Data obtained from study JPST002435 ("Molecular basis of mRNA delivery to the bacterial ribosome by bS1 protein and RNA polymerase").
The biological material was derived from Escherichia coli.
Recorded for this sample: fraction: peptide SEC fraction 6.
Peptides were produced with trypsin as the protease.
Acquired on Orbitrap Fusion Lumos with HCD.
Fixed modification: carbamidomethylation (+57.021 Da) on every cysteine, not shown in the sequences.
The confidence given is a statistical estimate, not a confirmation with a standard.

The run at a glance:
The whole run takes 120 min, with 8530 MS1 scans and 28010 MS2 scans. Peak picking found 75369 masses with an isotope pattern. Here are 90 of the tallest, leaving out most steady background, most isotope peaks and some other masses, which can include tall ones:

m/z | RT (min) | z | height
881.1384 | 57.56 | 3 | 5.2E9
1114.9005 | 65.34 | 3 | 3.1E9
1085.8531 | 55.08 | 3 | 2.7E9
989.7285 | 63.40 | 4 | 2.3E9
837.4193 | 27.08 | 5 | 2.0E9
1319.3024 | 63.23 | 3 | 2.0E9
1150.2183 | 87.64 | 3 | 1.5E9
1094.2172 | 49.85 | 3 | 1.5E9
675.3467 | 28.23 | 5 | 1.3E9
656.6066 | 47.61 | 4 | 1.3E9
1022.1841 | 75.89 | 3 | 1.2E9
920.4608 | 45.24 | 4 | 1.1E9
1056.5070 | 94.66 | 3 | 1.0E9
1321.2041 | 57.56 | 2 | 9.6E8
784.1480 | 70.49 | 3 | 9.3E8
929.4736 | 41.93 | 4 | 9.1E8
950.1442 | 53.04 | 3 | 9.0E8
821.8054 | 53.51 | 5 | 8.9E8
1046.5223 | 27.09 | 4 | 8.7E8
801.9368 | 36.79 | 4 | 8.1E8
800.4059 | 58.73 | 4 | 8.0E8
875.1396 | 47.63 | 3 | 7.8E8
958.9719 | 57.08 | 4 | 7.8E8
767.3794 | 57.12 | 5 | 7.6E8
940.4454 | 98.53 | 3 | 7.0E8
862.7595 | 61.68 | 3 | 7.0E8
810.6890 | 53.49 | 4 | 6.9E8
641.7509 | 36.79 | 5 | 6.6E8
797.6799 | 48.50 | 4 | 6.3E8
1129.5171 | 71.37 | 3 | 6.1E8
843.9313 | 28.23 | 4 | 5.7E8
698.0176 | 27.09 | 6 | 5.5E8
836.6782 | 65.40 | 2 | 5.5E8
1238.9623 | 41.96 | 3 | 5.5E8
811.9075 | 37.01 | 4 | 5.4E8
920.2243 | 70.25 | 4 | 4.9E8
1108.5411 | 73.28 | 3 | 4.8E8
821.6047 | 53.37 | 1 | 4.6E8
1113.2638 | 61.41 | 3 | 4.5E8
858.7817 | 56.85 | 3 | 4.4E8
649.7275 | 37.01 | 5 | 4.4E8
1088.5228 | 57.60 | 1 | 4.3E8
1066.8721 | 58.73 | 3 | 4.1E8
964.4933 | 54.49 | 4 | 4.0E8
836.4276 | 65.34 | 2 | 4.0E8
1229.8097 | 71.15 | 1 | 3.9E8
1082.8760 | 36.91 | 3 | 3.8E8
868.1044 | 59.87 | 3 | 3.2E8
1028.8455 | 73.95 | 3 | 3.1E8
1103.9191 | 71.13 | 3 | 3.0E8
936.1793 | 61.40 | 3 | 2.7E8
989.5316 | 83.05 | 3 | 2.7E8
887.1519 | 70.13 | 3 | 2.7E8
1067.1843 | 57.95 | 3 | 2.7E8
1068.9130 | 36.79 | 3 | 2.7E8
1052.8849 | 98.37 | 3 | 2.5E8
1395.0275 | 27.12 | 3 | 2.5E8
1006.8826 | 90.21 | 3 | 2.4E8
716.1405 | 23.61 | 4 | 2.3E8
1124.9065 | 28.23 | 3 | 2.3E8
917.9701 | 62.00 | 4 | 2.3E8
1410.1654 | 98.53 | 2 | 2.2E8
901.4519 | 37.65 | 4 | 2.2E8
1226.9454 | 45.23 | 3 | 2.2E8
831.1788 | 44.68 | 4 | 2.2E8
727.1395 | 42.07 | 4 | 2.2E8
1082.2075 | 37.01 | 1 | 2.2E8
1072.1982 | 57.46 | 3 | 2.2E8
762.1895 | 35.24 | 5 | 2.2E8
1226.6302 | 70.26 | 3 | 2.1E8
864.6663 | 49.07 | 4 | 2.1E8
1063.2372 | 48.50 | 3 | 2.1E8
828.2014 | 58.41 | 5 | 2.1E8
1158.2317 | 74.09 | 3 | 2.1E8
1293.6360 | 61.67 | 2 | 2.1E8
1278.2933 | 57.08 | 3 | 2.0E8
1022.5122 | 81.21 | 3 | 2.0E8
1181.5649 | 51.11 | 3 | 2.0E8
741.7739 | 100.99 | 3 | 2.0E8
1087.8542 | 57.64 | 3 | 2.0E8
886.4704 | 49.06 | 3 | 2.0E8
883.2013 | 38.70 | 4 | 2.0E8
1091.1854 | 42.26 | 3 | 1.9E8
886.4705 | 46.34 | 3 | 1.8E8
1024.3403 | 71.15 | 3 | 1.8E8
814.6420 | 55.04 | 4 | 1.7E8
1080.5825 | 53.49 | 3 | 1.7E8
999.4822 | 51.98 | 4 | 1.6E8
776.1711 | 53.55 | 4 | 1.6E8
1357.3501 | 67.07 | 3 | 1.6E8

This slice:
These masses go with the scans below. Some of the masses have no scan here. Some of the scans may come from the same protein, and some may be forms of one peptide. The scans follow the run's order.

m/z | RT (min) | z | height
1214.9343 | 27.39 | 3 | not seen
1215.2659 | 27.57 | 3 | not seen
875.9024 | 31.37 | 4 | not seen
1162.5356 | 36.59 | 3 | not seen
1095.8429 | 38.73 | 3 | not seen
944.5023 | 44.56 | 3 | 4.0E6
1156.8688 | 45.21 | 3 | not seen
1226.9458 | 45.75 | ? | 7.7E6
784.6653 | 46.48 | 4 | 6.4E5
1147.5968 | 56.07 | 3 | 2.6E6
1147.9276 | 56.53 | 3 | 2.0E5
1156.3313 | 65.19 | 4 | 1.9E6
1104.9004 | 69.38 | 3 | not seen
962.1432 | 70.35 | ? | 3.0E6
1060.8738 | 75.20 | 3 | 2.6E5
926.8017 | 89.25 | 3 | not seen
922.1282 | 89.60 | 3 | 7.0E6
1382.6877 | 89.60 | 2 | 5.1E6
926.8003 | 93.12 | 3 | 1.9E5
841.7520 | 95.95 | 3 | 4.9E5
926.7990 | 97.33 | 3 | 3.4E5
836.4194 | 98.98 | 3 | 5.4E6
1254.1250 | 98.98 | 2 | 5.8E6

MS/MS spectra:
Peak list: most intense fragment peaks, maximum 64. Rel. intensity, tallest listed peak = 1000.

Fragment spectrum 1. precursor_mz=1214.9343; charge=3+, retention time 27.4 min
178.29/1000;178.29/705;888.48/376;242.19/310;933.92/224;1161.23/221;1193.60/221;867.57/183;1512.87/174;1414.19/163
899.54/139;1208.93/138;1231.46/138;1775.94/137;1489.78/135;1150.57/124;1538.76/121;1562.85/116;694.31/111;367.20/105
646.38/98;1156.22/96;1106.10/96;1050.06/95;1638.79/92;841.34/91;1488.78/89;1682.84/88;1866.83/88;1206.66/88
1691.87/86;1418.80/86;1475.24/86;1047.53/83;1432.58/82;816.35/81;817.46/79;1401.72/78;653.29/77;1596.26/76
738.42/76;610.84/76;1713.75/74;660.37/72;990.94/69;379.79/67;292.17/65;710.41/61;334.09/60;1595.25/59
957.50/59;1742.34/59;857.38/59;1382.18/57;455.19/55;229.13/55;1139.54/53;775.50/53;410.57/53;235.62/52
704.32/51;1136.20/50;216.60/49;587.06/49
Ions assigned: 367.20 (y3), 694.31 (y6), 841.34 (y7), 1231.46 (y11), 1866.83 (y18), 933.92 (y18(2+)), 990.94 (y19(2+)), 610.84 (b11(2+)), 660.37 (b12(2+)), 1418.80 (b13), 738.42 (b14(2+)), 1775.94 (b16), 888.48 (b16(2+)), 1106.10 (b21(2+)), 1208.93 (prec-NH3(3+))
Match: IIAVGHQHHLNVVGWNPGPALSISMGDM(ox)PDDGYK as its M+1 isotope
P(correct): 85%

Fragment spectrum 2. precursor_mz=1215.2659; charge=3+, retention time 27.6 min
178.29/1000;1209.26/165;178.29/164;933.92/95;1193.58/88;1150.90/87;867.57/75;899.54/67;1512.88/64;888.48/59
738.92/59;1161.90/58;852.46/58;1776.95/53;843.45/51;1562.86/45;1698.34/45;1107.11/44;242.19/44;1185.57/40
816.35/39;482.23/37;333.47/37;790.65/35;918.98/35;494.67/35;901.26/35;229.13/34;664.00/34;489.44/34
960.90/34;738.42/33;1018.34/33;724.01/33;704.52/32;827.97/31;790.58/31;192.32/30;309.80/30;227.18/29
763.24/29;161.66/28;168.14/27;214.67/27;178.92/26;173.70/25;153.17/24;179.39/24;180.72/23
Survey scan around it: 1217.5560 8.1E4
Ions assigned: 482.23 (y4), 933.92 (y18(2+)), 227.18 (b2), 738.42 (b14(2+)), 888.48 (b16(2+)), 738.92 (b14(2+) iso1)
Match: IIAVGHQHHLNVVGWNPGPALSISMGDM(ox)PDDGYK as its M+2 isotope
P(correct): 25%
Competing matches: IIAVGHQHHLNVVGWNPGPALSISM(ox)GDMPDDGYK as its M+2 isotope (25%); IIAVGHQHHLNVVGWNP(ox)GPALSISMGDMPDDGYK as its M+2 isotope (5%)

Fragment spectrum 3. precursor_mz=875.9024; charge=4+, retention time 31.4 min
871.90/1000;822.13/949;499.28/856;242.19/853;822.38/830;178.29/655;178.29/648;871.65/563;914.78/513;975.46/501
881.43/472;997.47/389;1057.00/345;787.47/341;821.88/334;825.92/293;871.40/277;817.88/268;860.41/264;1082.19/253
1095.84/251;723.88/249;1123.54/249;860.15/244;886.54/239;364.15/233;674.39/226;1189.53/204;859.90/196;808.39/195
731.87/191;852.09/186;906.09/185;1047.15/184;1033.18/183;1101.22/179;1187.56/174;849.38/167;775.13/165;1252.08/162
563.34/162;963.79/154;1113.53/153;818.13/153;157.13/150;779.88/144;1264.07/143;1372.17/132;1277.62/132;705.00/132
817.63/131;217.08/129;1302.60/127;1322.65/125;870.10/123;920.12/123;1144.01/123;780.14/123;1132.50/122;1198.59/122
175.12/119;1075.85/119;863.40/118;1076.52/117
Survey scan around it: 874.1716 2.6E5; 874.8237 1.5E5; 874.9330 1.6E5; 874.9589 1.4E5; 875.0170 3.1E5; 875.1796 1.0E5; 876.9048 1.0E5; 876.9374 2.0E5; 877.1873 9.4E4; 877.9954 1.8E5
Ions assigned: 175.12 (y1), 499.28 (y9(2+)), 881.43 (y15(2+)), 975.46 (y17(2+)), 1057.00 (y18(2+)), 705.00 (y18(3+)), 1113.53 (y19(2+)), 1198.59 (y21(2+)), 1277.62 (y23(2+)), 852.09 (y23(3+)), 914.78 (y25(3+)), 963.79 (y26(3+)), 997.47 (y27(3+)), 821.88 (y29(4+)), 217.08 (b2), 364.15 (b3), 859.90 (prec-CH4SO(4+)), 871.40 (prec-H2O(4+)), 871.65 (prec-NH3(4+)), 822.13 (y29(4+) iso1), 822.38 (y29(4+) iso2), 860.15 (prec-CH4SO(4+) iso1), 860.41 (prec-CH4SO(4+) iso2), 871.90 (prec-NH3(4+) iso1)
Match: SEFM(ox)TM(ox)TSGTGLLYSTFSHYDDVRPGEVGQR
P(correct): 90%

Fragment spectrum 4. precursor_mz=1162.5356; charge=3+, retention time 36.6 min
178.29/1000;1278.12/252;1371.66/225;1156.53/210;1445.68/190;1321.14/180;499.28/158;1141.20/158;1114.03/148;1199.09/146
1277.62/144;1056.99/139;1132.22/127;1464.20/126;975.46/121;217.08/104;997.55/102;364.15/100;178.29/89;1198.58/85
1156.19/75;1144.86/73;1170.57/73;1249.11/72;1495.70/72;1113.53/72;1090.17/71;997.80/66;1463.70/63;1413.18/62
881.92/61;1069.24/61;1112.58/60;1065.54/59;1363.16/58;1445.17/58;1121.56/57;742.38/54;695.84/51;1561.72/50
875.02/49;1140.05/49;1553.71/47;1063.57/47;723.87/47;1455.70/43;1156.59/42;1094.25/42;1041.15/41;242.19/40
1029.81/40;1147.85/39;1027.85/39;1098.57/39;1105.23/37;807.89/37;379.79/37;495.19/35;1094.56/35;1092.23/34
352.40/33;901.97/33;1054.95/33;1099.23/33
Ions assigned: 742.38 (y7), 997.55 (y9), 499.28 (y9(2+)), 1112.58 (y10), 695.84 (y12(2+)), 807.89 (y14(2+)), 975.46 (y17(2+)), 1056.99 (y18(2+)), 1113.53 (y19(2+)), 1198.58 (y21(2+)), 1249.11 (y22(2+)), 1277.62 (y23(2+)), 1321.14 (y24(2+)), 1371.66 (y25(2+)), 1445.17 (y26(2+)), 1495.70 (y27(2+)), 1041.15 (y28(3+)), 1090.17 (y29(3+)), 217.08 (b2), 364.15 (b3), 495.19 (b4), 1094.56 (y10-H2O), 1363.16 (y25-NH3(2+)), 1413.18 (y26-CH4SO(2+)), 1463.70 (y27-CH4SO(2+)), 1156.19 (prec-H2O(3+)), 1156.53 (prec-NH3(3+)), 1114.03 (y19(2+) iso1), 1199.09 (y21(2+) iso1), 1278.12 (y23(2+) iso1), 1445.68 (y26(2+) iso1), 1464.20 (y27-CH4SO(2+) iso1)
Match: SEFMTM(ox)TSGTGLLYSTFSHYDDVRPGEVGQR as its M+1 isotope
P(correct): 99%

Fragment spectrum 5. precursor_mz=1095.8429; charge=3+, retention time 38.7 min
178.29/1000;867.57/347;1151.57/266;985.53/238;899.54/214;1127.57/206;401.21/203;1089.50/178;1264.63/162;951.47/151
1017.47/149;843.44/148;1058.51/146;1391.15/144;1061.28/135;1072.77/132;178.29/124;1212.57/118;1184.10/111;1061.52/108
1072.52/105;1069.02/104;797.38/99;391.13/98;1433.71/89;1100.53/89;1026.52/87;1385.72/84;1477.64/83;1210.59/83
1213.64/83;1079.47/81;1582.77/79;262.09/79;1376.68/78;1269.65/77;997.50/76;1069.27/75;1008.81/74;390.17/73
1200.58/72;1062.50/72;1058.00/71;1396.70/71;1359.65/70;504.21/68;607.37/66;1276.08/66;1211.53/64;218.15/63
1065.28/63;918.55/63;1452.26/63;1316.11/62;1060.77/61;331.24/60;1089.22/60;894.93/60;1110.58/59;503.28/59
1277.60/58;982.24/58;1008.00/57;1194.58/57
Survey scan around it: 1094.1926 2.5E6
Ions assigned: 218.15 (y2), 331.24 (y3), 503.28 (y5), 1026.52 (y9), 1127.57 (y10), 1264.63 (y11), 1100.53 (y20(2+)), 1212.57 (y22(2+)), 1391.15 (y25(2+)), 262.09 (b2), 391.13 (b3), 504.21 (b4), 1079.47 (b19(2+)), 1211.53 (b21(2+)), 1477.64 (b26(2+)), 1089.50 (prec-H2O(3+))
Match: TCEIDLESHGEFETTSALHTYFNVGDIAK as its M+1 isotope
P(correct): 90%

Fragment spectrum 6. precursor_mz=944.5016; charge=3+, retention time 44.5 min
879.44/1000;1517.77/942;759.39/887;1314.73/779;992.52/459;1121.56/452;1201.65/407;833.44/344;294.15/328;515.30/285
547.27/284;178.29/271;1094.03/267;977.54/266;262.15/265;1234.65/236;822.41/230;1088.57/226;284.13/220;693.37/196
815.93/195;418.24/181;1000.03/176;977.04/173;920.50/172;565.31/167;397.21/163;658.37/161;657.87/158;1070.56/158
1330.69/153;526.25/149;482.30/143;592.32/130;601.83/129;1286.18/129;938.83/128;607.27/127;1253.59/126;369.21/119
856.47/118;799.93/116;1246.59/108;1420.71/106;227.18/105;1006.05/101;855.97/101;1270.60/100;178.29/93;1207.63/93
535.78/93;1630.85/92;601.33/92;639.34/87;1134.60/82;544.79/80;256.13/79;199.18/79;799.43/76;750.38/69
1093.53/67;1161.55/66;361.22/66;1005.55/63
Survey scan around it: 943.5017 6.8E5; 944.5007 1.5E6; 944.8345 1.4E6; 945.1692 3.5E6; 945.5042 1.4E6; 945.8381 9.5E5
Ions assigned: 262.15 (y2), 361.22 (y3), 418.24 (y4), 565.31 (y5), 693.37 (y6), 822.41 (y7), 879.44 (y8), 992.52 (y9), 1121.56 (y10), 1234.65 (y11), 1420.71 (y13), 1517.77 (y14), 759.39 (y14(2+)), 1630.85 (y15), 815.93 (y15(2+)), 1000.03 (y19(2+)), 227.18 (b2), 833.44 (b7), 1088.57 (b10), 544.79 (b10(2+)), 1201.65 (b11), 601.33 (b11(2+)), 1314.73 (b12), 657.87 (b12(2+)), 799.43 (b15(2+)), 855.97 (b16(2+)), 920.50 (b17(2+)), 977.04 (b18(2+)), 1005.55 (b19(2+)), 1207.63 (b22(2+)), 750.38 (y14-H2O(2+)), 1070.56 (b10-H2O), 535.78 (b10-H2O(2+)), 592.32 (b11-H2O(2+)), 199.18 (a2), 938.83 (prec-NH3(3+)), 256.13 (internal PGT), 284.13 (internal EPG), 369.21 (internal PGTI), 397.21 (internal LPGE), 482.30 (internal PGTIL), 526.25 (internal PGEIE), 639.34 (internal PGEIEL), 601.83 (b11(2+) iso1), 658.37 (b12(2+) iso1), 799.93 (b15(2+) iso1), 856.47 (b16(2+) iso1), 977.54 (b18(2+) iso1), 1006.05 (b19(2+) iso1)
Match: ILKGEYEPGTILPGEIELGEQFGVSR
P(correct): 99%

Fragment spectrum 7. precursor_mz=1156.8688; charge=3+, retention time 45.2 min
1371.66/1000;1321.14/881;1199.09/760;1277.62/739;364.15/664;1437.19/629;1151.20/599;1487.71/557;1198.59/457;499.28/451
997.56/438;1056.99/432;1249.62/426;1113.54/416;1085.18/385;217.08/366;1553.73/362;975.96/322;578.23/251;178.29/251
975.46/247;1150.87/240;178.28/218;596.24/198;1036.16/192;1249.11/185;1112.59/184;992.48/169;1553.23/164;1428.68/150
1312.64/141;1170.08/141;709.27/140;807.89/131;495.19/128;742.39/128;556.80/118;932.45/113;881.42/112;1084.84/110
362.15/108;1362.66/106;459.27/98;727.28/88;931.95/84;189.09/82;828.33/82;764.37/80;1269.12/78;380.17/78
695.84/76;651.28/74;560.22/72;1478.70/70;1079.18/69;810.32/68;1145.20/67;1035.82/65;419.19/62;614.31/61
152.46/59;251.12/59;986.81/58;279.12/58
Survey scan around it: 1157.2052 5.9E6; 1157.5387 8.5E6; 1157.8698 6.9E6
Relative to scan 3, this peptide measures about 32.00 Da lighter. The peaks in common include that scan's b3, y9(2+), y15(2+), y17(2+), y18(2+), y19(2+), y21(2+) and y23(2+).
Ions assigned: 459.27 (y4), 742.39 (y7), 997.56 (y9), 499.28 (y9(2+)), 1112.59 (y10), 556.80 (y10(2+)), 614.31 (y11(2+)), 695.84 (y12(2+)), 764.37 (y13(2+)), 807.89 (y14(2+)), 881.42 (y15(2+)), 931.95 (y16(2+)), 975.46 (y17(2+)), 1056.99 (y18(2+)), 1113.54 (y19(2+)), 1170.08 (y20(2+)), 1198.59 (y21(2+)), 1249.11 (y22(2+)), 1277.62 (y23(2+)), 1321.14 (y24(2+)), 1371.66 (y25(2+)), 1437.19 (y26(2+)), 1487.71 (y27(2+)), 1553.23 (y28(2+)), 1035.82 (y28(3+)), 1084.84 (y29(3+)), 217.08 (b2), 364.15 (b3), 495.19 (b4), 596.24 (b5), 727.28 (b6), 828.33 (b7), 1269.12 (y23-NH3(2+)), 1312.64 (y24-NH3(2+)), 1362.66 (y25-H2O(2+)), 1428.68 (y26-NH3(2+)), 1478.70 (y27-H2O(2+)), 578.23 (b5-H2O), 709.27 (b6-H2O), 810.32 (b7-H2O), 189.09 (a2), 1150.87 (prec-H2O(3+)), 1151.20 (prec-NH3(3+)), 251.12 (internal FM-CO), 279.12 (internal FM), 362.15 (internal FMT-H2O), 380.17 (internal FMT), 932.45 (y16(2+) iso1), 975.96 (y17(2+) iso1), 1036.16 (y28(3+) iso1), 1085.18 (y29(3+) iso1), 1199.09 (y21(2+) iso1), 1249.62 (y22(2+) iso1), 1553.73 (y28(2+) iso1)
Match: SEFMTMTSGTGLLYSTFSHYDDVRPGEVGQR
P(correct): 99%

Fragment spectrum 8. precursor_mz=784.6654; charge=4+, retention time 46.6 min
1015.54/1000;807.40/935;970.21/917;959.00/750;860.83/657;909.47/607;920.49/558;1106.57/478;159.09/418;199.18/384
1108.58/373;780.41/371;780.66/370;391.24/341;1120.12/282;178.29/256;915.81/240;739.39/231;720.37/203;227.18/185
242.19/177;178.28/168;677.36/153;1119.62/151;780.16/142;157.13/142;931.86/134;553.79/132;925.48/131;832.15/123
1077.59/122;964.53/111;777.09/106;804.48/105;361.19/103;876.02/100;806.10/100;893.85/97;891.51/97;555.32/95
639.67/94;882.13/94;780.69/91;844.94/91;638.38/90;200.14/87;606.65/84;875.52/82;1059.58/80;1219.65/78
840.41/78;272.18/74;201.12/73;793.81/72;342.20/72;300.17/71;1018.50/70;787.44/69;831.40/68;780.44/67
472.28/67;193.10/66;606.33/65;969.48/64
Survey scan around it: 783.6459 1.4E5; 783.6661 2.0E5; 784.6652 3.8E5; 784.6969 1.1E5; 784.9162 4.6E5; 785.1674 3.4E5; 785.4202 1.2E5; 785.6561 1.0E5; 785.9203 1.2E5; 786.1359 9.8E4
Ions assigned: 391.24 (y3), 606.33 (y5), 720.37 (y6), 807.40 (y7), 920.49 (y8), 1106.57 (y9), 553.79 (y9(2+)), 1219.65 (y10), 804.48 (b8), 891.51 (b9), 1077.59 (b10), 844.94 (b16(2+)), 909.47 (b17(2+)), 606.65 (b17(3+)), 959.00 (b18(2+)), 639.67 (b18(3+)), 1015.54 (b19(2+)), 677.36 (b19(3+)), 1108.58 (b20(2+)), 739.39 (b20(3+)), 777.09 (b21(3+)), 806.10 (b22(3+)), 882.13 (b24(3+)), 915.81 (b25(3+)), 787.44 (b8-NH3), 1059.58 (b10-H2O), 157.13 (a2), 780.16 (prec-H2O(4+)), 199.18 (internal LL-CO), 201.12 (internal LS), 227.18 (internal LL), 272.18 (internal LW-CO), 300.17 (internal LW), 342.20 (internal EVL), 159.09 (imm. W), 780.41 (prec-H2O(4+) iso1), 780.66 (prec-H2O(4+) iso2)
Match: ALQGAHLLSWKPAGEEEVLWLSNNTPFK
P(correct): 99%

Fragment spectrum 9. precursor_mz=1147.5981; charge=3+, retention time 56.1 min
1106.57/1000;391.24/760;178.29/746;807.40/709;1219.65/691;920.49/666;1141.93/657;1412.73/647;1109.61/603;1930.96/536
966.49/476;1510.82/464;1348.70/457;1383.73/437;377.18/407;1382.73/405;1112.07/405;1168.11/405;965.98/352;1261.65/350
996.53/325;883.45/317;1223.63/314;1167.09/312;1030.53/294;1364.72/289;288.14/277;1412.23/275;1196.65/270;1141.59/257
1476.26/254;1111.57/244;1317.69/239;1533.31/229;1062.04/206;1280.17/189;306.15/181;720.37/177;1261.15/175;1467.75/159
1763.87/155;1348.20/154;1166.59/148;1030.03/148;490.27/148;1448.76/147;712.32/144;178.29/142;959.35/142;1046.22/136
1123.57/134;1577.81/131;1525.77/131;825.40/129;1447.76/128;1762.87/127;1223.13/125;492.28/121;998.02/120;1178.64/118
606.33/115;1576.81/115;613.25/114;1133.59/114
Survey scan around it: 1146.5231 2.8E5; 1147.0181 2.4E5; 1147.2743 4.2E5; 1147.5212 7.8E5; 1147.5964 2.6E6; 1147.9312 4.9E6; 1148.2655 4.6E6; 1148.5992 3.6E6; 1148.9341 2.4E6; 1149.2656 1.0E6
Against scan 8, the neutral mass is about 305.14 Da heavier. Recurring here: scan 8's y3, y5, y6, y7, y8, y9 and y10. Moved by the same mass, divided by the ion's charge: that scan's b8 to 1109.61 (b11 here), b9 to 1196.65 (b12 here), b10 to 1382.73 (b13 here), b17(2+) to 1062.04 (b20(2+) here), b18(2+) to 1111.57 (b21(2+) here).
Ions assigned: 391.24 (y3), 492.28 (y4), 606.33 (y5), 720.37 (y6), 807.40 (y7), 920.49 (y8), 1106.57 (y9), 1219.65 (y10), 1447.76 (y12), 1576.81 (y13), 1762.87 (y15), 1930.96 (y17), 965.98 (y17(2+)), 1030.03 (y18(2+)), 1166.59 (y20(2+)), 1223.13 (y21(2+)), 1348.20 (y23(2+)), 1383.73 (y24(2+)), 1412.23 (y25(2+)), 1476.26 (y26(2+)), 306.15 (b3), 377.18 (b4), 490.27 (b5), 883.45 (b9), 996.53 (b10), 1109.61 (b11), 1196.65 (b12), 1382.73 (b13), 1510.82 (b14), 1062.04 (b20(2+)), 1111.57 (b21(2+)), 1168.11 (b22(2+)), 1261.15 (b23(2+)), 1317.69 (b24(2+)), 1525.77 (b28(2+)), 1467.75 (y26-NH3(2+)), 288.14 (b3-H2O), 1178.64 (b12-H2O), 1364.72 (b13-H2O), 1141.59 (prec-H2O(3+)), 1141.93 (prec-NH3(3+)), 613.25 (internal PAGEEE), 966.49 (y17(2+) iso1), 1030.53 (y18(2+) iso1), 1112.07 (b21(2+) iso1), 1167.09 (y20(2+) iso1), 1223.63 (y21(2+) iso1), 1261.65 (b23(2+) iso1), 1348.70 (y23(2+) iso1), 1412.73 (y25(2+) iso1), 1448.76 (y12 iso1), 1577.81 (y13 iso1), 1763.87 (y15 iso1)
Match: ASFALQGAHLLSWKPAGEEEVLWLSNNTPFK
P(correct): 99%

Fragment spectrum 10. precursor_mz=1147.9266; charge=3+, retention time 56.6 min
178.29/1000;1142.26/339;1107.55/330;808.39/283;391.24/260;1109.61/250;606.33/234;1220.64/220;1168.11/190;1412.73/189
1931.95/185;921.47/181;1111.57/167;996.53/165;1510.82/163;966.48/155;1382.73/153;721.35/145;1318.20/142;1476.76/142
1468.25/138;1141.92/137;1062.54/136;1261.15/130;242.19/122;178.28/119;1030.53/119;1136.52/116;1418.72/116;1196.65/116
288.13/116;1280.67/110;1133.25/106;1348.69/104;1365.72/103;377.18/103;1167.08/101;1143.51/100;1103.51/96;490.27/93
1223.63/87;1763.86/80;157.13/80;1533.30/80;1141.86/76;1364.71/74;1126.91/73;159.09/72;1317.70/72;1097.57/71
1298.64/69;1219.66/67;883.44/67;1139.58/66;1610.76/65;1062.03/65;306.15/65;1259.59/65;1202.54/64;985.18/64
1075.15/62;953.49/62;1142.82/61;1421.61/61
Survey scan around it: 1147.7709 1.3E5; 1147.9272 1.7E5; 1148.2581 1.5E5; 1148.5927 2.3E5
Against scan 9, the neutral mass is about 0.99 Da heavier. The peaks in common include that scan's b14, b20(2+), b21(2+), b22(2+), b23(2+), b24(2+), y3 and y5. Moved by the same mass: scan 9's y6 to 721.35, y7 to 808.39, y8 to 921.47, y9 to 1107.55, y10 to 1220.64.
Ions assigned: 391.24 (y3), 606.33 (y5), 721.35 (y6), 808.39 (y7), 921.47 (y8), 1107.55 (y9), 1220.64 (y10), 1763.86 (y15), 1931.95 (y17), 966.48 (y17(2+)), 1030.53 (y18(2+)), 1167.08 (y20(2+)), 1223.63 (y21(2+)), 1348.69 (y23(2+)), 1412.73 (y25(2+)), 1476.76 (y26(2+)), 1533.30 (y27(2+)), 306.15 (b3), 377.18 (b4), 490.27 (b5), 883.44 (b9), 996.53 (b10), 1109.61 (b11), 1196.65 (b12), 1382.73 (b13), 1510.82 (b14), 1062.03 (b20(2+)), 1111.57 (b21(2+)), 1168.11 (b22(2+)), 1261.15 (b23(2+)), 1317.70 (b24(2+)), 1418.72 (b26(2+)), 1468.25 (y26-NH3(2+)), 288.13 (b3-H2O), 1364.71 (b13-H2O), 1141.92 (prec-H2O(3+)), 1142.26 (prec-NH3(3+)), 159.09 (imm. W), 1062.54 (b20(2+) iso1), 1318.20 (b24(2+) iso1), 1365.72 (b13-H2O iso1)
Match: ASFALQGAHLLSWKPAGEEEVLWLSN(deam)NTPFK
P(correct): 98%

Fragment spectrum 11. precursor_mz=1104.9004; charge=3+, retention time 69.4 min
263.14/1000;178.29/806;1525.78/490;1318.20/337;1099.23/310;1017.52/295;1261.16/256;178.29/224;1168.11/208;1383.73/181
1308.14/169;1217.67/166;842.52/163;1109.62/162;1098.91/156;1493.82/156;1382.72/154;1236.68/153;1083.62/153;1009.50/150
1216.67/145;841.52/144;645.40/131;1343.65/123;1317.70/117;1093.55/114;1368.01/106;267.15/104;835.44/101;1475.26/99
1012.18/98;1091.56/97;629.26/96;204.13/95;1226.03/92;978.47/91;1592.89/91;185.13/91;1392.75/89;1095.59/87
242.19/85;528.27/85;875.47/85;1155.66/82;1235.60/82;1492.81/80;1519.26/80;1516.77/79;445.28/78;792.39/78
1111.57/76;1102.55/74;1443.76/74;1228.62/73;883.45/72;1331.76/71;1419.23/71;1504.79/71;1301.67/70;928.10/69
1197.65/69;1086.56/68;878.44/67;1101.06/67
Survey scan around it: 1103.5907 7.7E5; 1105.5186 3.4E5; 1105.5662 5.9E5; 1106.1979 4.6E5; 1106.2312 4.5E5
Against scan 9, the neutral mass is about 128.09 Da lighter. The peaks in common include that scan's b9, b11, b13, b21(2+), b22(2+), b23(2+), b24(2+) and b28(2+). Shifted by that mass, divided by the ion's charge: that scan's y3 to 263.14 (y2 here), y8 to 792.39 (y7 here), y9 to 978.47 (y8 here), y10 to 1091.56 (y9 here), y20(2+) to 1102.55 (y19(2+) here).
Ions assigned: 263.14 (y2), 792.39 (y7), 978.47 (y8), 1091.56 (y9), 1102.55 (y19(2+)), 883.45 (b9), 1109.62 (b11), 1382.72 (b13), 1111.57 (b21(2+)), 1168.11 (b22(2+)), 1261.16 (b23(2+)), 1317.70 (b24(2+)), 1475.26 (b27(2+)), 1525.78 (b28(2+)), 1301.67 (y11-H2O), 1492.81 (b14-H2O), 1516.77 (b28-H2O(2+)), 1099.23 (prec-NH3(3+)), 1318.20 (b24(2+) iso1), 1383.73 (b13 iso1)
Match: ASFALQGAHLLSWKPAGEEEVLWLSNNTPF
P(correct): 90%

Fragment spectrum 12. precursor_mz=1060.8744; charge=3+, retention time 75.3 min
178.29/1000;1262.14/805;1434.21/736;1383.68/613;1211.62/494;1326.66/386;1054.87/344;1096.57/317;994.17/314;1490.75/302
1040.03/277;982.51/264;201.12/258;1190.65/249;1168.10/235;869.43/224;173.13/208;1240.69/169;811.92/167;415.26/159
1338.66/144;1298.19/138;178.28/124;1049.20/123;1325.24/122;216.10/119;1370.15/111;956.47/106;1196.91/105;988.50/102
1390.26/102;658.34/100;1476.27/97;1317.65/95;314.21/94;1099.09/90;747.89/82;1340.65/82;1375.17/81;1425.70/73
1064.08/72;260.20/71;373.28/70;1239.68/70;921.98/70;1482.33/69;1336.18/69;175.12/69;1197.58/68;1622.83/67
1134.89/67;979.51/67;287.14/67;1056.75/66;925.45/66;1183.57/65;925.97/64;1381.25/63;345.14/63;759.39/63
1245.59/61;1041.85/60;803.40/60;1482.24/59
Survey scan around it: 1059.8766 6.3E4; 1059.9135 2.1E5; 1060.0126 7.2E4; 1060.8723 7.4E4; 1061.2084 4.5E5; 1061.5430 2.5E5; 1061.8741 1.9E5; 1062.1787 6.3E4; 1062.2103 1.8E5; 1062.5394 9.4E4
Ions assigned: 260.20 (y2), 373.28 (y3), 979.51 (y8), 1168.10 (y19(2+)), 1211.62 (y20(2+)), 1262.14 (y21(2+)), 1326.66 (y22(2+)), 1383.68 (y23(2+)), 1434.21 (y24(2+)), 956.47 (y24(3+)), 1490.75 (y25(2+)), 994.17 (y25(3+)), 201.12 (b2), 314.21 (b3), 415.26 (b4), 658.34 (b6), 759.39 (b7), 1317.65 (y22-H2O(2+)), 1375.17 (y23-NH3(2+)), 1425.70 (y24-NH3(2+)), 1482.24 (y25-NH3(2+)), 173.13 (a2), 1054.87 (prec-H2O(3+)), 216.10 (internal TN), 345.14 (internal TNE)
Match: SLLTNETSELDLLDQRPFEQTDFDILK
P(correct): 90%

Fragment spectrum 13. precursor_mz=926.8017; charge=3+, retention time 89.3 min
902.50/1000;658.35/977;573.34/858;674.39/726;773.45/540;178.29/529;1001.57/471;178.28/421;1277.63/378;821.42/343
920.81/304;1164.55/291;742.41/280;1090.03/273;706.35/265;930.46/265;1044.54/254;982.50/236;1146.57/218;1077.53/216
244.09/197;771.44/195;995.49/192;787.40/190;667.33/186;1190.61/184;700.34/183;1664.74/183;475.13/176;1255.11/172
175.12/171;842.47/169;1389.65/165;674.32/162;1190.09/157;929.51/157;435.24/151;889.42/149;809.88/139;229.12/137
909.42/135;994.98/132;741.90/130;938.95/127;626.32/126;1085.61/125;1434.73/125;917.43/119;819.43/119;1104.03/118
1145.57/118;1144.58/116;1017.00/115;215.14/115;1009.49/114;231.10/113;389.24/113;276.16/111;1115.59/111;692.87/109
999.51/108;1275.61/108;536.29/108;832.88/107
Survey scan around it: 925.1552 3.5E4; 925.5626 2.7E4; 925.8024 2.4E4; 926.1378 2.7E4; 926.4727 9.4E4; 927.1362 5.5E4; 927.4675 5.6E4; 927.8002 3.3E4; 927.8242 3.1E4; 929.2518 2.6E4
Ions assigned: 175.12 (y1), 573.34 (y5), 674.39 (y6), 773.45 (y7), 902.50 (y8), 1001.57 (y9), 674.32 (b6), 787.40 (b7), 930.46 (b8), 1077.53 (b9), 1190.61 (b10), 1664.74 (b14), 475.13 (internal DDDE)
Match: MTLEQALE(me)FIDDDELVEVTPTSIR
P(correct): 90%

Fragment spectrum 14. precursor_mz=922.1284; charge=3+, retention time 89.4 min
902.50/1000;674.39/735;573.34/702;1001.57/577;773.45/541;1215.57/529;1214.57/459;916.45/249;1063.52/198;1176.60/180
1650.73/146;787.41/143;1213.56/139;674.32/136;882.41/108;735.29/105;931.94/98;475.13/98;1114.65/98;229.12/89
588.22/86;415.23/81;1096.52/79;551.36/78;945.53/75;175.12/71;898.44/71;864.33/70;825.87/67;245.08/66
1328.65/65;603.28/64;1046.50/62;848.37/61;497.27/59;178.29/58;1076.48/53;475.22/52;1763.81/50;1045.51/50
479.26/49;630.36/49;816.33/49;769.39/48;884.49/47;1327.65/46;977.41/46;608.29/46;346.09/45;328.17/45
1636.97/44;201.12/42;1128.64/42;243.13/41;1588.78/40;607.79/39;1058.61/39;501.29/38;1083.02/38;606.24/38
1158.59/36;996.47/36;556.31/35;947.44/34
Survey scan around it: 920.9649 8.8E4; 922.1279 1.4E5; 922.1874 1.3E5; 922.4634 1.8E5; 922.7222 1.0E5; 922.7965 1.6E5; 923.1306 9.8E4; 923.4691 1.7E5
Relative to scan 13, the neutral mass is about 14.02 Da lighter. Recurring here: that scan's b6, b7, y1, y5, y6, y7, y8 and y9. Moved by the same mass: that scan's b8 to 916.45, b9 to 1063.52, b10 to 1176.60, b14 to 1650.73.
Ions assigned: 175.12 (y1), 573.34 (y5), 674.39 (y6), 773.45 (y7), 902.50 (y8), 1001.57 (y9), 501.29 (y9(2+)), 1114.65 (y10), 1588.78 (y14), 475.22 (b4), 603.28 (b5), 674.32 (b6), 787.41 (b7), 916.45 (b8), 1063.52 (b9), 1176.60 (b10), 1650.73 (b14), 1763.81 (b15), 556.31 (y5-NH3), 884.49 (y8-H2O), 328.17 (b3-H2O), 769.39 (b7-H2O), 898.44 (b8-H2O), 1045.51 (b9-H2O), 1158.59 (b10-H2O), 201.12 (internal VT), 229.12 (internal ID), 243.13 (internal LE), 245.08 (internal DE), 346.09 (internal DDD), 475.13 (internal DDDE), 1046.50 (b9-H2O iso1)
Match: MTLEQALEFIDDDELVEVTPTSIR
P(correct): 99%

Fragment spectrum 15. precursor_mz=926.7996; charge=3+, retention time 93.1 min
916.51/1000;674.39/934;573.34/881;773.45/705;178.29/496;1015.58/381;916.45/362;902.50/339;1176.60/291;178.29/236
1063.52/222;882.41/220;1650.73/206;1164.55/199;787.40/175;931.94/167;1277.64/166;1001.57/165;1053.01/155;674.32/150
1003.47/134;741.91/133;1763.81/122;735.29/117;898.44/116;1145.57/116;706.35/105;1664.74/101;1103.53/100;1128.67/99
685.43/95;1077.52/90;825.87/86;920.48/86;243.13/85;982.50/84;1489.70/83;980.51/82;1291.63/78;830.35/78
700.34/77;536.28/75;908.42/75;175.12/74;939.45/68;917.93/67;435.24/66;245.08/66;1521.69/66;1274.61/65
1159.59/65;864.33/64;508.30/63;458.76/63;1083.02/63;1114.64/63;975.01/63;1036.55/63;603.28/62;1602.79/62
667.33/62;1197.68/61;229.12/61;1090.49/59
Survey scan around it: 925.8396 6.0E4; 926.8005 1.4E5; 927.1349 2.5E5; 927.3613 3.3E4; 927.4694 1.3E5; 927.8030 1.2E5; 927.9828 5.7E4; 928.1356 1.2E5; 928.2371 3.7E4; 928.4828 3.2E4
The same precursor as scan 13, but 4 min later. A modification may sit on another residue here, which would move the fragments between the two sites. The peaks in common include scan 13's b6, b7, y1, y5, y6 and y7.
Ions assigned: 175.12 (y1), 573.34 (y5), 674.39 (y6), 773.45 (y7), 916.51 (y8), 458.76 (y8(2+)), 1015.58 (y9), 508.30 (y9(2+)), 1128.67 (y10), 1602.79 (y14), 603.28 (b5), 674.32 (b6), 787.40 (b7), 916.45 (b8), 1063.52 (b9), 1176.60 (b10), 1291.63 (b11), 1521.69 (b13), 1650.73 (b14), 1763.81 (b15), 898.44 (b8-H2O), 229.12 (internal ID), 243.13 (internal LE), 245.08 (internal DE)
Match: MTLEQALEFIDDDELVE(me)VTPTSIR
P(correct): 90%

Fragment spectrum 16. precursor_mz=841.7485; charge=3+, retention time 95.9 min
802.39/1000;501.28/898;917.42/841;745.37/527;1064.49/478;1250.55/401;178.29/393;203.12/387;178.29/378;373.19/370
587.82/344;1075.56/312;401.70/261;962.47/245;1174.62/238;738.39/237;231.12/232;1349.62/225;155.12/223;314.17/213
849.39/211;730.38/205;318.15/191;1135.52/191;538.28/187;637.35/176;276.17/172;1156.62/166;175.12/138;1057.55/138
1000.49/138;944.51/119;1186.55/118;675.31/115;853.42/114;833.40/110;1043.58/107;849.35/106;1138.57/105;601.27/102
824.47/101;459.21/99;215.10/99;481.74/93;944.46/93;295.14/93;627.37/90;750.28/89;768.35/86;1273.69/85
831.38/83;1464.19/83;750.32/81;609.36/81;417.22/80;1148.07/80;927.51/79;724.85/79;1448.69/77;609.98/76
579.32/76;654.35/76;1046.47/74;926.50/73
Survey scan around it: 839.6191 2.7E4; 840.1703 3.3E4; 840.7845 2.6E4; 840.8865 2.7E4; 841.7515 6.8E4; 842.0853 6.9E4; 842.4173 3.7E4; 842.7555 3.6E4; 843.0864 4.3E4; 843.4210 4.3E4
Ions assigned: 175.12 (y1), 276.17 (y2), 501.28 (y4), 745.37 (y6), 373.19 (y6(2+)), 802.39 (y7), 401.70 (y7(2+)), 917.42 (y8), 459.21 (y8(2+)), 1064.49 (y9), 1135.52 (y10), 1250.55 (y11), 1349.62 (y12), 675.31 (y12(2+)), 1448.69 (y13), 724.85 (y13(2+)), 231.12 (b2), 318.15 (b3), 750.32 (b7), 849.39 (b8), 962.47 (b9), 1075.56 (b10), 1174.62 (b11), 1273.69 (b12), 738.39 (y7-CH4SO), 853.42 (y8-CH4SO), 1000.49 (y9-CH4SO), 1046.47 (y9-H2O), 1186.55 (y11-CH4SO), 831.38 (b8-H2O), 944.46 (b9-H2O), 1057.55 (b10-H2O), 1156.62 (b11-H2O), 203.12 (a2), 215.10 (internal VD), 314.17 (internal VVD)
Match: VMSMVDSVLLVVDAFDGPM(ox)PQTR
P(correct): 99%

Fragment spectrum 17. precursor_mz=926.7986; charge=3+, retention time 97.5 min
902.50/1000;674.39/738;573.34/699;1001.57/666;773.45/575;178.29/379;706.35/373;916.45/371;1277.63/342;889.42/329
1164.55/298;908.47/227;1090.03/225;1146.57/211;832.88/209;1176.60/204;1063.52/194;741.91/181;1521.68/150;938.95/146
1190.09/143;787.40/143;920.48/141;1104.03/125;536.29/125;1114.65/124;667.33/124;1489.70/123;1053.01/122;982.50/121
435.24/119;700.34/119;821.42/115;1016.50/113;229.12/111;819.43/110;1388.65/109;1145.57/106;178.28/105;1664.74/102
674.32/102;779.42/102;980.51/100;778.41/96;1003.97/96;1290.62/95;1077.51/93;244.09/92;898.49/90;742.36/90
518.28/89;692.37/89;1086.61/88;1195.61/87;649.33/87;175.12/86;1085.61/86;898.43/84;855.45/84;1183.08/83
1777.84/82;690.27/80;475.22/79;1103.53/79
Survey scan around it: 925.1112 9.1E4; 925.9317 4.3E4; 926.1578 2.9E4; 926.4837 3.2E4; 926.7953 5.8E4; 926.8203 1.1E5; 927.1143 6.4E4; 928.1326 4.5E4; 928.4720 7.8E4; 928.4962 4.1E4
Same precursor as scan 15, but 4 min later. A modification may sit on another residue here, which would move the fragments between the two sites. Recurring here: scan 15's b8, b9, b10, b13, y1, y5, y6 and y7.
Ions assigned: 175.12 (y1), 573.34 (y5), 674.39 (y6), 773.45 (y7), 902.50 (y8), 1001.57 (y9), 1114.65 (y10), 475.22 (b4), 674.32 (b6), 787.40 (b7), 916.45 (b8), 1063.52 (b9), 1176.60 (b10), 1521.68 (b13), 1664.74 (b14), 1777.84 (b15), 898.43 (b8-H2O), 1388.65 (b12-H2O), 229.12 (internal ID)
Match: MTLEQALEFIDDDE(me)LVEVTPTSIR
P(correct): 60%
Competing matches: MTLEQALEFIDDD(me)ELVEVTPTSIR (10%); MTLEQALEFID(me)DDELVEVTPTSIR (10%); MTLEQALEFIDD(me)DELVEVTPTSIR (10%)

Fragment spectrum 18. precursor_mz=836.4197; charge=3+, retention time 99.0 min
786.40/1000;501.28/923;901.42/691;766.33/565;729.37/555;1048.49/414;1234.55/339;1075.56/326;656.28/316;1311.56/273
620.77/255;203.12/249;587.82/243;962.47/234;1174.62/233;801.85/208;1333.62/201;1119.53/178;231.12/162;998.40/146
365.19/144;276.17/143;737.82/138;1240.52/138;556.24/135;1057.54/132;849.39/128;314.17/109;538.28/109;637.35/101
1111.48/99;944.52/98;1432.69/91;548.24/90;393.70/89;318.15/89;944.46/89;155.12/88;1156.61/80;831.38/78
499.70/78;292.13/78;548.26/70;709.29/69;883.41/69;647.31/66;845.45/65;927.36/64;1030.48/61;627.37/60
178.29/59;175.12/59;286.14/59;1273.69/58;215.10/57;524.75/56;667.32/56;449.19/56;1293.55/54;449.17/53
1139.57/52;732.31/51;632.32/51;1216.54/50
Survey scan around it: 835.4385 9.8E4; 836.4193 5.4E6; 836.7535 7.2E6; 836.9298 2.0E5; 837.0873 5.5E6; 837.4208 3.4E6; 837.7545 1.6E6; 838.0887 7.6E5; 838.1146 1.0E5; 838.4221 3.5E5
Relative to scan 16, the neutral mass is about 15.99 Da lighter. Recurring here: scan 16's b8, b9, b10, b11, b12, y1, y2 and y4. Moved by the same mass, divided by the ion's charge: scan 16's y6 to 729.37, y6(2+) to 365.19, y7 to 786.40, y7(2+) to 393.70, y8 to 901.42.
Ions assigned: 175.12 (y1), 276.17 (y2), 501.28 (y4), 632.32 (y5), 729.37 (y6), 365.19 (y6(2+)), 786.40 (y7), 393.70 (y7(2+)), 901.42 (y8), 1048.49 (y9), 524.75 (y9(2+)), 1119.53 (y10), 1234.55 (y11), 1333.62 (y12), 667.32 (y12(2+)), 1432.69 (y13), 231.12 (b2), 318.15 (b3), 449.19 (b4), 548.26 (b5), 849.39 (b8), 962.47 (b9), 1075.56 (b10), 1174.62 (b11), 1273.69 (b12), 883.41 (y8-H2O), 1030.48 (y9-H2O), 1216.54 (y11-H2O), 732.31 (b7-H2O), 831.38 (b8-H2O), 944.46 (b9-H2O), 1057.54 (b10-H2O), 1156.61 (b11-H2O), 203.12 (a2), 215.10 (internal VD), 286.14 (internal VDA), 314.17 (internal VVD), 449.17 (internal DAFD)
Match: VMSMVDSVLLVVDAFDGPMPQTR
P(correct): 99%

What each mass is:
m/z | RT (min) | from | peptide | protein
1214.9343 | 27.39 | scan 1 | IIAVGHQHHLNVVGWNPGPALSISMGDM(ox)PDDGYK as its M+1 isotope | yeaD
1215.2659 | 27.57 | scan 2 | IIAVGHQHHLNVVGWNPGPALSISMGDM(ox)PDDGYK as its M+2 isotope (only a guess) | yeaD, if the peptide is right
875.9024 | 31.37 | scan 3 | SEFM(ox)TM(ox)TSGTGLLYSTFSHYDDVRPGEVGQR | bipA
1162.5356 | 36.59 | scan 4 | SEFMTM(ox)TSGTGLLYSTFSHYDDVRPGEVGQR as its M+1 isotope | bipA
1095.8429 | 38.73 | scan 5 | TCEIDLESHGEFETTSALHTYFNVGDIAK as its M+1 isotope | yeaD
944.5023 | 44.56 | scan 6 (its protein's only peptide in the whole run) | ILKGEYEPGTILPGEIELGEQFGVSR | yieP (rests on one peptide)
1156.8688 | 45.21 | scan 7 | SEFMTMTSGTGLLYSTFSHYDDVRPGEVGQR | bipA
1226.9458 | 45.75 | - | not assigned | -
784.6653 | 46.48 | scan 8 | ALQGAHLLSWKPAGEEEVLWLSNNTPFK | yeaD
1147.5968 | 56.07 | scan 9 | ASFALQGAHLLSWKPAGEEEVLWLSNNTPFK | yeaD
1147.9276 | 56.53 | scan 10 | ASFALQGAHLLSWKPAGEEEVLWLSN(deam)NTPFK | yeaD
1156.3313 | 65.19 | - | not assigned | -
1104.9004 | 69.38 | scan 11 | ASFALQGAHLLSWKPAGEEEVLWLSNNTPF | yeaD
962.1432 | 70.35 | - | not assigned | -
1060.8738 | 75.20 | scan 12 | SLLTNETSELDLLDQRPFEQTDFDILK | a variant or close relative of yheO
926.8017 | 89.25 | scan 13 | MTLEQALE(me)FIDDDELVEVTPTSIR | bipA
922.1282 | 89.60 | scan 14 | MTLEQALEFIDDDELVEVTPTSIR | bipA
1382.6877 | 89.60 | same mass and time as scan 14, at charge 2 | MTLEQALEFIDDDELVEVTPTSIR | bipA
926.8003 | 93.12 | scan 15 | MTLEQALEFIDDDELVE(me)VTPTSIR | bipA
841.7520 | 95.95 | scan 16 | VMSMVDSVLLVVDAFDGPM(ox)PQTR | bipA
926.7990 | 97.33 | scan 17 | MTLEQALEFIDDDE(me)LVEVTPTSIR (site uncertain) | bipA
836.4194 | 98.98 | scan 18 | VMSMVDSVLLVVDAFDGPMPQTR | bipA
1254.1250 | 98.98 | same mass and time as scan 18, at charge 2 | VMSMVDSVLLVVDAFDGPMPQTR | bipA

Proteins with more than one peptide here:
- Scans 1, 5, 8, 9, 10 and 11: 5 peptides of Putative glucose-6-phosphate 1-epimerase (yeaD, P39173). These scans cover residues 38-68, 146-174 and 228-261 of its 294 residues. Scan 2 may belong here too.
- Scans 3, 4, 7, 13, 14, 15, 16, 17 and 18: 3 peptides of Large ribosomal subunit assembly factor BipA (bipA, P0A3B3). These scans cover residues 88-110, 453-483 and 563-586 of its 607 residues.